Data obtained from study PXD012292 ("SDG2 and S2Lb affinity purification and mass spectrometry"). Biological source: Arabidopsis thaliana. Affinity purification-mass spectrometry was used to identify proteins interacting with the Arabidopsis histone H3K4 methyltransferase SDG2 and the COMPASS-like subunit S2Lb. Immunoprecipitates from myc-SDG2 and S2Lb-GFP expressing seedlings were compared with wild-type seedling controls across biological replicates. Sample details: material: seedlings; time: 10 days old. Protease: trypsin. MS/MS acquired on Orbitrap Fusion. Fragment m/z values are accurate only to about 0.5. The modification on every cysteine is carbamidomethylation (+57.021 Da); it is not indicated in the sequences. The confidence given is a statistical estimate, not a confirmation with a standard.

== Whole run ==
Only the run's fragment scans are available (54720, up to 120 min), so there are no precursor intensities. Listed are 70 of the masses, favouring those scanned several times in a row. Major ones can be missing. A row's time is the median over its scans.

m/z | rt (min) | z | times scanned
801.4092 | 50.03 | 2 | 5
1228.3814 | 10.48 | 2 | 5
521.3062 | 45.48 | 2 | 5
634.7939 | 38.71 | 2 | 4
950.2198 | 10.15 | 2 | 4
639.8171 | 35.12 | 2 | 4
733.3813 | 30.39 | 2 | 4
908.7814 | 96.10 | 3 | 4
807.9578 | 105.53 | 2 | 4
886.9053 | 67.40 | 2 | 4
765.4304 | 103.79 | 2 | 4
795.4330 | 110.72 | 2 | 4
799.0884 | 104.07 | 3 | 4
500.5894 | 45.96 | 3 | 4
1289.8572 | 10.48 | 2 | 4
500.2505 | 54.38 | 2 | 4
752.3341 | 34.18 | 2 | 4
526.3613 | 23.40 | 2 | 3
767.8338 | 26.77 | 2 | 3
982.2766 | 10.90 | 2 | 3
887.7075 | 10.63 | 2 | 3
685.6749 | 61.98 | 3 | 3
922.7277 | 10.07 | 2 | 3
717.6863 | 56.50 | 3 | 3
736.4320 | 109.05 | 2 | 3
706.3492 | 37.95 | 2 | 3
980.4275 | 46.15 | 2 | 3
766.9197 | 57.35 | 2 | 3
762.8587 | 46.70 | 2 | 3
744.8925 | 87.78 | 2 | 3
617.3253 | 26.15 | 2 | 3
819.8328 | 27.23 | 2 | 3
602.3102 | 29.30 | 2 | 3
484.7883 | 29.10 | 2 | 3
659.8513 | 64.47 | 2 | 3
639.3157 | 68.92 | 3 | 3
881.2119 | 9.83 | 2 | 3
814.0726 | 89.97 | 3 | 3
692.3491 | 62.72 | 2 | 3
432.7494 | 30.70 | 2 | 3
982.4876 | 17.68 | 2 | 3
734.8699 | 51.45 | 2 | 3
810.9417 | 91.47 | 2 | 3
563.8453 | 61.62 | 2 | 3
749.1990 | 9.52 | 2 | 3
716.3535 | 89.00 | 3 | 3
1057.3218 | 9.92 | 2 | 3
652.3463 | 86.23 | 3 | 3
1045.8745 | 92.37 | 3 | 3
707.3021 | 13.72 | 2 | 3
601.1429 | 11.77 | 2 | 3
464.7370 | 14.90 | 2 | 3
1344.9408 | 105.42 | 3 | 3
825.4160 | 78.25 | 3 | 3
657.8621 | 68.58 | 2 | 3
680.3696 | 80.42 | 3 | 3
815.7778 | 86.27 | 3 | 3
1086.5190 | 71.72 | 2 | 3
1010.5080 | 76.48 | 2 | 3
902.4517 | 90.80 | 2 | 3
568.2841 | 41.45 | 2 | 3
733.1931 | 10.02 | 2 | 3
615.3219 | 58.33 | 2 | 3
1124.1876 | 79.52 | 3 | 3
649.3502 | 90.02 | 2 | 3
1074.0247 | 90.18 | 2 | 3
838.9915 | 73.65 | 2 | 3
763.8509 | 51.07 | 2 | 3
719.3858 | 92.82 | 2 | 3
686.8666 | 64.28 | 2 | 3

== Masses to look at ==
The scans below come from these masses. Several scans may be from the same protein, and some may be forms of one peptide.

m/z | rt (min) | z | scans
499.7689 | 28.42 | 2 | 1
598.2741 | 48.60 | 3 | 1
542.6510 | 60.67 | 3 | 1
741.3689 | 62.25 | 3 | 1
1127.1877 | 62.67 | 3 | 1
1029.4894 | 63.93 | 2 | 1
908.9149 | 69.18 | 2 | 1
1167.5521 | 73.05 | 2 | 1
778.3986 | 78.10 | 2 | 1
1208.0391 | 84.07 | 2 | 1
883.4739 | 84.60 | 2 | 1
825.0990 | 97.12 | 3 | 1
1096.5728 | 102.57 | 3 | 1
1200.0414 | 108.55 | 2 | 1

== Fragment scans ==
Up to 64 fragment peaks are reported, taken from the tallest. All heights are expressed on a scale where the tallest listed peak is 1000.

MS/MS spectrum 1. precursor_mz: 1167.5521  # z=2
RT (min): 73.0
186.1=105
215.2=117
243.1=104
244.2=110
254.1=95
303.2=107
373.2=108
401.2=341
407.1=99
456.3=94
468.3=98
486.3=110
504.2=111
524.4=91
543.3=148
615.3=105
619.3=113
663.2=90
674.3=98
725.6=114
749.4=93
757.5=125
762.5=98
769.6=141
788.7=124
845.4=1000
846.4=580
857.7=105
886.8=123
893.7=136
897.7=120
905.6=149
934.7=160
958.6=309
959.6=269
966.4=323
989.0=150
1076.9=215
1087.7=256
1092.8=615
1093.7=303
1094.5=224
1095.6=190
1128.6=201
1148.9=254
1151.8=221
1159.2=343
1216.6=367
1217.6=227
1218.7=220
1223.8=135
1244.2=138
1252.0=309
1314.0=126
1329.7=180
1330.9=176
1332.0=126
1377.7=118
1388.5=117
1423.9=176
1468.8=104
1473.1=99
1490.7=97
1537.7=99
Suggested sequence: GTITLEECTIEEIPEDEVEK (0.99)
Source protein: Dynamin-2A (DRP2A, Q9SE83)
Fragment matches: 845.4 [y7], 846.4 [y7+i], 1216.6 [y10], 958.6 [y8], 1087.7 [y9], 1217.6 [y10+i], 1329.7 [y11], 1330.9 [y11+i], 619.3 [y5], 504.2 [y4], 244.2 [a3], 486.3 [b5 or y4-18], 373.2 [b4], 615.3 [b6], 468.3 [b5-18]

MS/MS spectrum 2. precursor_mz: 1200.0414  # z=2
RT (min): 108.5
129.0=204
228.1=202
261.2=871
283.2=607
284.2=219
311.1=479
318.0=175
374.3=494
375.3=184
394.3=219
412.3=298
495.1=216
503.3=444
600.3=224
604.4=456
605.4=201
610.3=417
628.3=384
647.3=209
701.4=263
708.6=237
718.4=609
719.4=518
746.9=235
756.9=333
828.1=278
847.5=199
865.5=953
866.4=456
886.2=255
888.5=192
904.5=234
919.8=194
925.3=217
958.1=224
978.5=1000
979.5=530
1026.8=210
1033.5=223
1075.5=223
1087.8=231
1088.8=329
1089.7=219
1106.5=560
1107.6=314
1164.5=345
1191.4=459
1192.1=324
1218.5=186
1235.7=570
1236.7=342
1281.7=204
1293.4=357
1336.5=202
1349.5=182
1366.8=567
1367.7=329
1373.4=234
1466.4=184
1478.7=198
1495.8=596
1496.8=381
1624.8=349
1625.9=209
Suggested sequence: FYTTDFEEMEQLFNTEINK (0.99)
Source protein: Magnesium-protoporphyrin IX monomethyl ester [oxidative] cyclase, chloroplastic (CRD1, Q9M591)
Fragment matches: 978.5 [y8], 865.5 [y7], 261.2 [y2], 718.4 [y6], 283.2 [a2], 1495.8 [y12], 1235.7 [y10], 1366.8 [y11], 1106.5 [y9], 979.5 [y8+i], 374.3 [y3], 311.1 [b2], 1191.4 [prec-18^2], 866.4 [y7+i], 604.4 [y5], 503.3 [y4], 610.3 [b5-18], 628.3 [b5], 1496.8 [y12+i], 1293.4 [b10], 1624.8 [y13], 1164.5 [b9], 1236.7 [y10+i], 1367.7 [y11+i], 1107.6 [y9+i], 412.3 [b3], 701.4 [y6-17], 904.5 [b7], 600.3 [a5], 1033.5 [b8], 394.3 [b3-18], 495.1 [b4-18], 1625.9 [y13+i], 605.4 [y5+i], 847.5 [y7-18], 1478.7 [y12-17]

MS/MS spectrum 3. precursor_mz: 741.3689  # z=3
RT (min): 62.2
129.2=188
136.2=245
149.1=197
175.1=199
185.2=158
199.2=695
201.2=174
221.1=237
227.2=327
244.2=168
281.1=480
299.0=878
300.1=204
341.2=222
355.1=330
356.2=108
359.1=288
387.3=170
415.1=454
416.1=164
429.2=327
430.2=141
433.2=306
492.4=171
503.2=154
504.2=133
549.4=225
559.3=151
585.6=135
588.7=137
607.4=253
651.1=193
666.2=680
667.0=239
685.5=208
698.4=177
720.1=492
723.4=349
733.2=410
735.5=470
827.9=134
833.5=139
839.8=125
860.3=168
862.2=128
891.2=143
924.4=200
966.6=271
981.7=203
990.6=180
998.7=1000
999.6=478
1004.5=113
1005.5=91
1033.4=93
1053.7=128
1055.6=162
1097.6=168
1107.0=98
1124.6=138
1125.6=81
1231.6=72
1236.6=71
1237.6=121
Suggested sequence: ILSQDKEHFAEM[Oxidation]AVDAVFR (0.99)
Source protein: T-complex protein 1 subunit beta (CCT2, Q940P8)
Fragment matches: 998.7 [y17^2], 199.2 [a2], 666.2 [y17^3], 735.5 [prec-18^3], 723.4 [b12^2], 227.2 [b2], 607.4 [y5], 685.5 [b6], 924.4 [y8], 175.1 [y1], 492.4 [y4], 891.2 [y15^2], 833.5 [y14^2], 1124.6 [y10], 585.6 [b10^2], 1053.7 [y9], 1125.6 [y10+i]

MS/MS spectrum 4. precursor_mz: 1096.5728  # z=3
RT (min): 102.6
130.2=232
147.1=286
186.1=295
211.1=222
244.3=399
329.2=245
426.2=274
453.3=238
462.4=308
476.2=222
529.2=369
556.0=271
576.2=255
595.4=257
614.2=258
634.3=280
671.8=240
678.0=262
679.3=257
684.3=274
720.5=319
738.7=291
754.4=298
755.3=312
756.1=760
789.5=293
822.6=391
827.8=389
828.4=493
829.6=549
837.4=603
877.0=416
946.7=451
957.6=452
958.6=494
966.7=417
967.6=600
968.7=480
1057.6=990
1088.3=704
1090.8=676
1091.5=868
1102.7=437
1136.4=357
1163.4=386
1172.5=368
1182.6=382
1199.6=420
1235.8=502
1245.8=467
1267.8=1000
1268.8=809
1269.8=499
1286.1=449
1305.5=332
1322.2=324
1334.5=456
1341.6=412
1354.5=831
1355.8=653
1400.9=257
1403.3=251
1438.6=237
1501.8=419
Suggested sequence: RLGSEVSVQGNVDPAYLFSPLPALTEEIER at M+1 (0.90)
Source protein: Uroporphyrinogen decarboxylase 1, chloroplastic (HEME1, Q93ZB6)
Fragment matches: 1267.8 [y11], 1057.6 [y9], 1268.8 [y11+i], 837.4 [b16^2], 828.4 [b8], 1199.6 [b23^2], 1501.8 [y13], 1341.6 [b13], 755.3 [b15^2], 634.3 [y11^2], 678.0 [y12^2], 614.2 [b12^2], 671.8 [b13^2]

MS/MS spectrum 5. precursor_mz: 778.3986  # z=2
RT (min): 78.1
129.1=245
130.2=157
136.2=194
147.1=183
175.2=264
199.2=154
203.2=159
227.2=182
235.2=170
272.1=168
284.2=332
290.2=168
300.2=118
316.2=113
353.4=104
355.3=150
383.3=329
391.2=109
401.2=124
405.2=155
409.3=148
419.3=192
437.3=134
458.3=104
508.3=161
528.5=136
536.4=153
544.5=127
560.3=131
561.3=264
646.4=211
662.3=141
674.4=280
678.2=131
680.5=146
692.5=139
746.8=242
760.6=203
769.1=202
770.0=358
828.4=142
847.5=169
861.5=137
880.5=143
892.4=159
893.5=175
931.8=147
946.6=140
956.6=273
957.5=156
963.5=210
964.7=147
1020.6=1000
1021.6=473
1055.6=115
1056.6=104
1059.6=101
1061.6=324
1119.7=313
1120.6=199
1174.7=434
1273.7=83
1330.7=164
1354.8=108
Suggested sequence: MASFVGAM[Oxidation]AISDLVK (0.99)
Source protein: T-complex protein 1 subunit beta (CCT2, Q940P8)
Fragment matches: 1020.6 [y10], 1021.6 [y10+i], 1119.7 [y11], 674.4 [y6], 175.2 [a2], 561.3 [y5], 129.1 [y1-18], 646.4 [b7-18], 963.5 [y9], 1120.6 [y11+i], 419.3 [b4-18], 147.1 [y1], 272.1 [b3-18], 290.2 [b3], 508.3 [a5], 892.4 [y8], 203.2 [b2], 536.4 [b5], 409.3 [a4], 964.7 [y9+i], 437.3 [b4], 560.3 [y11^2]

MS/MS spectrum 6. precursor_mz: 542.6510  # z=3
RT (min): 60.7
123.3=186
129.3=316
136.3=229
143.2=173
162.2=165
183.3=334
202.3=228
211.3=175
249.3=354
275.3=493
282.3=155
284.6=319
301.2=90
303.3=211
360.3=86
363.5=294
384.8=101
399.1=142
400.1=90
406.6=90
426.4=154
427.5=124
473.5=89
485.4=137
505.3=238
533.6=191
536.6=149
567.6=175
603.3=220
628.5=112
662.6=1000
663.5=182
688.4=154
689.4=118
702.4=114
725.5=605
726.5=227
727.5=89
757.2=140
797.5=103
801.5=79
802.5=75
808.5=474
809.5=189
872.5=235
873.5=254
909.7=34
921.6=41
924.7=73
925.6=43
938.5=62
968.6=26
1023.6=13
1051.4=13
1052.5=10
Suggested sequence: [Delta:H(2)C(2)]-IYGDQVAKPGAIIVR (0.85); alternatively none of these (0.15)
Source protein: Large ribosomal subunit protein bL27c (RPL27, Q9FLN4)
Fragment matches: 662.6 [y13^2], 725.5 [y7], 275.3 [a2], 363.5 [y7^2], 136.3 [imm(Y)], 603.3 [b5], 303.3 [b2], 702.4 [b6], 628.5 [y6], 384.8 [y11^3], 360.3 [b3], 924.7 [y9], 925.6 [y9+i], 1023.6 [y10]

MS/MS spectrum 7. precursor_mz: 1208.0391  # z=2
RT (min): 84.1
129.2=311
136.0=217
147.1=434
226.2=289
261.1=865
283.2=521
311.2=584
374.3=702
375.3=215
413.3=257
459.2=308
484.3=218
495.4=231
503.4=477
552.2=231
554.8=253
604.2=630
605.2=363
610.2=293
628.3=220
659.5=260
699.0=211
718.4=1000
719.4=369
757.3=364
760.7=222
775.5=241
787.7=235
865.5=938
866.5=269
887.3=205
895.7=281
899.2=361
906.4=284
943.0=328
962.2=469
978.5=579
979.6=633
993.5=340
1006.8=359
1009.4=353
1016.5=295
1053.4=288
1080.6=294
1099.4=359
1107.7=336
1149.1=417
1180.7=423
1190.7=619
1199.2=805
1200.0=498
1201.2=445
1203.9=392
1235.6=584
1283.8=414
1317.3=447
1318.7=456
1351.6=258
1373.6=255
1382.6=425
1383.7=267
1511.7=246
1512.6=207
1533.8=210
Relative to scan 2, the neutral mass is about 16.00 Da heavier. The peaks in common include scan 2's y2, y3, y4, y5, y6, y7, y8 and y10. Shifted by that mass: that scan's y11 to 1382.6, y12 to 1511.7.
Suggested sequence: FYTTDFEEM[Oxidation]EQLFNTEINK (0.99)
Source protein: Magnesium-protoporphyrin IX monomethyl ester [oxidative] cyclase, chloroplastic (CRD1, Q9M591)
Fragment matches: 718.4 [y6], 865.5 [y7], 261.1 [y2], 1199.2 [prec-18^2], 374.3 [y3], 604.2 [y5], 311.2 [b2], 1235.6 [y10], 978.5 [y8], 283.2 [a2], 503.4 [y4], 147.1 [y1], 1382.6 [y11], 719.4 [y6+i], 757.3 [b6-18], 129.2 [y1-18], 610.2 [b5-18], 1053.4 [y17^2], 866.5 [y7+i], 1383.7 [y11+i], 1511.7 [y12], 775.5 [b6], 495.4 [b4-18], 628.3 [b5], 136.0 [imm(Y)], 375.3 [y3+i], 1512.6 [y12+i], 887.3 [b7-17]

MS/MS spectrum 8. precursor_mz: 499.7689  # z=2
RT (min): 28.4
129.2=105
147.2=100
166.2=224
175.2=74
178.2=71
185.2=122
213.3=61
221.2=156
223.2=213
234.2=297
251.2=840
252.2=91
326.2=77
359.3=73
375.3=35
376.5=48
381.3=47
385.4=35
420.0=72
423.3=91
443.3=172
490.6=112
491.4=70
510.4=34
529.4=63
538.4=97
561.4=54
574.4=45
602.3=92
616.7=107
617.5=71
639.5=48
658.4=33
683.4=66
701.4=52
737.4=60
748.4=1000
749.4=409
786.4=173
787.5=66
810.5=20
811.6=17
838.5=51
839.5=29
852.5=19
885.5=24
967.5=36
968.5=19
Suggested sequence: LHPIDFEK (0.99)
Source protein: Uroporphyrinogen decarboxylase 1, chloroplastic (HEME1, Q93ZB6)
Fragment matches: 748.4 [y6], 251.2 [b2], 749.4 [y6+i], 234.2 [b2-17], 223.2 [a2], 443.3 [y7^2 or b4-18], 490.6 [prec-18^2], 129.2 [y1-18], 147.2 [y1], 538.4 [y4], 423.3 [y3], 326.2 [y5^2], 885.5 [y7], 852.5 [b7]

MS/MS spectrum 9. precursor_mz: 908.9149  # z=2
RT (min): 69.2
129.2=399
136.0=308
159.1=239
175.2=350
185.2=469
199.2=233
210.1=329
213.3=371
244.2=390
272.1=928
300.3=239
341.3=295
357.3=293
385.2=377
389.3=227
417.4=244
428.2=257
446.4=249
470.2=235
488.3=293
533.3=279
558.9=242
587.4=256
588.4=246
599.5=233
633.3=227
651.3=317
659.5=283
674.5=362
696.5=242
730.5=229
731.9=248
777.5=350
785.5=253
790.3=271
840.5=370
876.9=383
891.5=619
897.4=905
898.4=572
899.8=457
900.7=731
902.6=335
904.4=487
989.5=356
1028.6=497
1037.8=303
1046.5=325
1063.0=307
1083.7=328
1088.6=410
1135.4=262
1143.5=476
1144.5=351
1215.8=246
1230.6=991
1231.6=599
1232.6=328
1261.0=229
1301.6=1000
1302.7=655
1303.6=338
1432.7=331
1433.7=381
Suggested sequence: DGVLMASDMGGSYGSTLR (0.99)
Source protein: Proteasome subunit beta type-4 (PBG1, Q7DLR9)
Fragment matches: 1301.6 [y13], 1230.6 [y12], 272.1 [b3], 897.4 [y9], 1302.7 [y13+i], 1231.6 [y12+i], 898.4 [y9+i], 1028.6 [y10], 1143.5 [y11], 899.8 [prec-18^2], 244.2 [a3], 385.2 [b4], 840.5 [y8], 1144.5 [y11+i], 175.2 [y1], 1432.7 [y14], 651.3 [y13^2], 136.0 [imm(Y)], 357.3 [a4], 488.3 [a5], 533.3 [y5], 587.4 [b6], 696.5 [y6], 389.3 [y3]

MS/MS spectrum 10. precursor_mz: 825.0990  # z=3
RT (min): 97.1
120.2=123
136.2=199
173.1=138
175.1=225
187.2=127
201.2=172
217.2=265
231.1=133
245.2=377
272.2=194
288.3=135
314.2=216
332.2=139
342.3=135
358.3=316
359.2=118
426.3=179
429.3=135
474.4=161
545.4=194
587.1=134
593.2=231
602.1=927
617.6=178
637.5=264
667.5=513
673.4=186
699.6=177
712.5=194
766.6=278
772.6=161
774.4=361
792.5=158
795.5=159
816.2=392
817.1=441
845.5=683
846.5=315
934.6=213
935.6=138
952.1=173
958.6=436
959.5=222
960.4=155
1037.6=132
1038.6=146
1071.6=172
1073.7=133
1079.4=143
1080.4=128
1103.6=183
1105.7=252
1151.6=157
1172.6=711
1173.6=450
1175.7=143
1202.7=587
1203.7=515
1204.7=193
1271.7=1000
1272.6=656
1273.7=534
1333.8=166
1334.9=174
Suggested sequence: SLIYSGDHDIAVPFLATQAWIR (0.99)
Source protein: Serine carboxypeptidase-like 8 (SCPL8, Q8RUW5)
Fragment matches: 1271.7 [b12], 602.1 [y10^2], 1172.6 [b11], 845.5 [y7], 1272.6 [b12+i], 1202.7 [y10], 1203.7 [y10+i], 1173.6 [b11+i], 958.6 [y8], 774.4 [y6], 846.5 [y7+i], 637.5 [y17^3], 1105.7 [y9], 175.1 [y1], 959.5 [y8+i], 314.2 [b3], 136.2 [imm(Y)], 545.4 [y4], 673.4 [y5], 201.2 [b2], 1071.6 [y19-18^2], 474.4 [y3], 173.1 [a2], 288.3 [y2], 587.1 [b11^2], 120.2 [imm(F)]

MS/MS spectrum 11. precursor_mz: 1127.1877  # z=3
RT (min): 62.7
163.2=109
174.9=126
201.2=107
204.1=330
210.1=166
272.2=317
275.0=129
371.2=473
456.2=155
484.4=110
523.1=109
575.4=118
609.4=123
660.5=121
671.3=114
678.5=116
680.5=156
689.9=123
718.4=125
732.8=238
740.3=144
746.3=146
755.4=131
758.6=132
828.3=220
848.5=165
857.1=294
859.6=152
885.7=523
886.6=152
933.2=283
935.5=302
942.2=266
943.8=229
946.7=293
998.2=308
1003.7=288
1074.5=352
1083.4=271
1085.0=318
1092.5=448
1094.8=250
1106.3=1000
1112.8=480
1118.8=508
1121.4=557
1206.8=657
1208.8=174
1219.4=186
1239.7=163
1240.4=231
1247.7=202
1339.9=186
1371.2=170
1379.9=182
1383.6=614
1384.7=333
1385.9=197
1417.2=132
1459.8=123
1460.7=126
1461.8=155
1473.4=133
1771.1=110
Suggested sequence: no confident match

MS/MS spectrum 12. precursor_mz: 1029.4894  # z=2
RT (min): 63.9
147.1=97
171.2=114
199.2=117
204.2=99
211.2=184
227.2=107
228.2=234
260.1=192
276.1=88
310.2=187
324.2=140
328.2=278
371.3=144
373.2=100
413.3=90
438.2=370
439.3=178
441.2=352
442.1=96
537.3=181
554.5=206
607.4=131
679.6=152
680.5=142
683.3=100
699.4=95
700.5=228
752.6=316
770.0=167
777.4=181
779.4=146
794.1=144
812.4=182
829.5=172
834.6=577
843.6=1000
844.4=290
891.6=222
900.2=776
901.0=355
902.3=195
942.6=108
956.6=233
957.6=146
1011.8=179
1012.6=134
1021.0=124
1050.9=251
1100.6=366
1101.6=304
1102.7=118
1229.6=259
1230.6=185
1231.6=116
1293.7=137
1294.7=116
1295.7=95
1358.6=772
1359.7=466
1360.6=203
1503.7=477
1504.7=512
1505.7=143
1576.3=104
Suggested sequence: VDRPADEM[Oxidation]AVEEPTEIIGA (0.40); alternatively none of these (0.60)
Source protein: Small ribosomal subunit protein eS1z (RPS3AA, Q9CAV0), if the peptide is right
Fragment matches: 843.6 [b15^2], 900.2 [b16^2], 1358.6 [b12], 1359.7 [b12+i], 1100.6 [b10], 1101.6 [b10+i], 1229.6 [b11], 956.6 [b17^2], 700.5 [y7], 260.1 [y3], 1230.6 [b11+i], 829.5 [y8], 371.3 [b3], 373.2 [y4], 147.1 [y2]

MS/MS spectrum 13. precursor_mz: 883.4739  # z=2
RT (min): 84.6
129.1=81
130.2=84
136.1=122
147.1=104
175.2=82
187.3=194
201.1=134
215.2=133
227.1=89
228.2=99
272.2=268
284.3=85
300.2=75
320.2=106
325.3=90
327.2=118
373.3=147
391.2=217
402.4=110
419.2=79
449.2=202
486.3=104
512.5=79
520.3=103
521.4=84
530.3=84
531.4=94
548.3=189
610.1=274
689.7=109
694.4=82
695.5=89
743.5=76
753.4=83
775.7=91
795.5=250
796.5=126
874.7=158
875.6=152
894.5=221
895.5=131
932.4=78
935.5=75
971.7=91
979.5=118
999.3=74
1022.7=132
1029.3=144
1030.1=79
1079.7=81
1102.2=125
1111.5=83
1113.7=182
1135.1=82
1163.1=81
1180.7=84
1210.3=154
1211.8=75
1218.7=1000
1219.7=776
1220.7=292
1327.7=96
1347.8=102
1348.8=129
Suggested sequence: VDGFEPNIVTYGTLIK (0.99)
Source protein: Pentatricopeptide repeat-containing protein At3g59040 (At3g59040, Q9LYT2)
Fragment matches: 1218.7 [y11], 1219.7 [y11+i], 610.1 [y11^2], 272.2 [b3], 795.5 [y7], 894.5 [y8], 391.2 [a4], 187.3 [a2], 548.3 [b5], 874.7 [prec-18^2], 373.3 [y3], 215.2 [b2], 895.5 [y8+i], 796.5 [y7+i], 136.1 [imm(Y)], 147.1 [y1], 520.3 [a5], 1347.8 [y12], 531.4 [y5], 130.2 [y1-17], 530.3 [b5-18], 694.4 [y6], 129.1 [y1-18], 419.2 [b4]

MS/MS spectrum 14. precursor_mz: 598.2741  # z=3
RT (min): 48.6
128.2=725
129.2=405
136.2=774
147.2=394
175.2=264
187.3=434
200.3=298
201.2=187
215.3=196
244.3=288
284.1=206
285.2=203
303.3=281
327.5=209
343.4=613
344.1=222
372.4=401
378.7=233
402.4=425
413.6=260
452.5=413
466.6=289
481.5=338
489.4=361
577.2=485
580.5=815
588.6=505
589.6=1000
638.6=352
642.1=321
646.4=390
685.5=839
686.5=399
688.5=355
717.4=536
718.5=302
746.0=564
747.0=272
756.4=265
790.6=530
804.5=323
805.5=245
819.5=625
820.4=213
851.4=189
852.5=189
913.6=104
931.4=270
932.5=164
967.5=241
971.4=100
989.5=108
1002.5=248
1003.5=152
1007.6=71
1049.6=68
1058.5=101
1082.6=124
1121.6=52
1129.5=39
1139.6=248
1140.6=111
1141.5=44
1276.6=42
Suggested sequence: [Acetyl]-LM[Oxidation]DVHGDYSAEDVGVK (0.75); alternatively none of these (0.25)
Source protein: Small ribosomal subunit protein eS1z (RPS3AA, Q9CAV0), if the peptide is right
Fragment matches: 136.2 [imm(Y)], 128.2 [a1], 819.5 [y15^2], 746.0 [y14^2 or b13^2], 717.4 [y7], 402.4 [y4], 147.2 [y1], 646.4 [y6], 688.5 [y13^2], 638.6 [b11^2 or y12^2], 804.5 [y8], 718.5 [y7+i], 303.3 [y3], 413.6 [b7^2], 1139.6 [y11], 967.5 [y9], 1082.6 [y10], 1140.6 [y11+i], 989.5 [b8], 1058.5 [b9-18], 971.4 [b8-18], 1121.6 [y11-18], 1129.5 [b10-18]

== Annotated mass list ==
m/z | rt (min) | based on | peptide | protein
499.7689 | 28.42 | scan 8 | LHPIDFEK | HEME1
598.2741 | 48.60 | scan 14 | [Acetyl]-LM[Oxidation]DVHGDYSAEDVGVK (uncertain) | RPS3AA, if the peptide is right
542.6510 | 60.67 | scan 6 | [Delta:H(2)C(2)]-IYGDQVAKPGAIIVR | RPL27
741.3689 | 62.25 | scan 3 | ILSQDKEHFAEM[Oxidation]AVDAVFR | CCT2
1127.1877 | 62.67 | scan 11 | unlabelled | -
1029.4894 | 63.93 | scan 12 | VDRPADEM[Oxidation]AVEEPTEIIGA (only a guess) | RPS3AA, if the peptide is right
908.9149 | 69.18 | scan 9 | DGVLMASDMGGSYGSTLR | PBG1
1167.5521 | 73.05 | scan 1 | GTITLEECTIEEIPEDEVEK | DRP2A
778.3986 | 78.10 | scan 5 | MASFVGAM[Oxidation]AISDLVK | CCT2
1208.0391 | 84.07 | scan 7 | FYTTDFEEM[Oxidation]EQLFNTEINK | CRD1
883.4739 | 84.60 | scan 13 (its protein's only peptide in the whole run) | VDGFEPNIVTYGTLIK | At3g59040 (rests on one peptide)
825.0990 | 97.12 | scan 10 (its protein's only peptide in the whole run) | SLIYSGDHDIAVPFLATQAWIR | SCPL8 (rests on one peptide)
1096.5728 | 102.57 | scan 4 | RLGSEVSVQGNVDPAYLFSPLPALTEEIER at M+1 | HEME1
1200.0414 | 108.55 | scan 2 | FYTTDFEEMEQLFNTEINK | CRD1

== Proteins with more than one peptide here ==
- Scans 3 and 5: 2 peptides of T-complex protein 1 subunit beta (CCT2, Q940P8). These scans cover residues 21-35 and 166-184 of its 527 residues.
- Scans 4 and 8: 2 peptides of Uroporphyrinogen decarboxylase 1, chloroplastic (HEME1, Q93ZB6). These scans cover residues 165-172 and 331-360 of its 418 residues.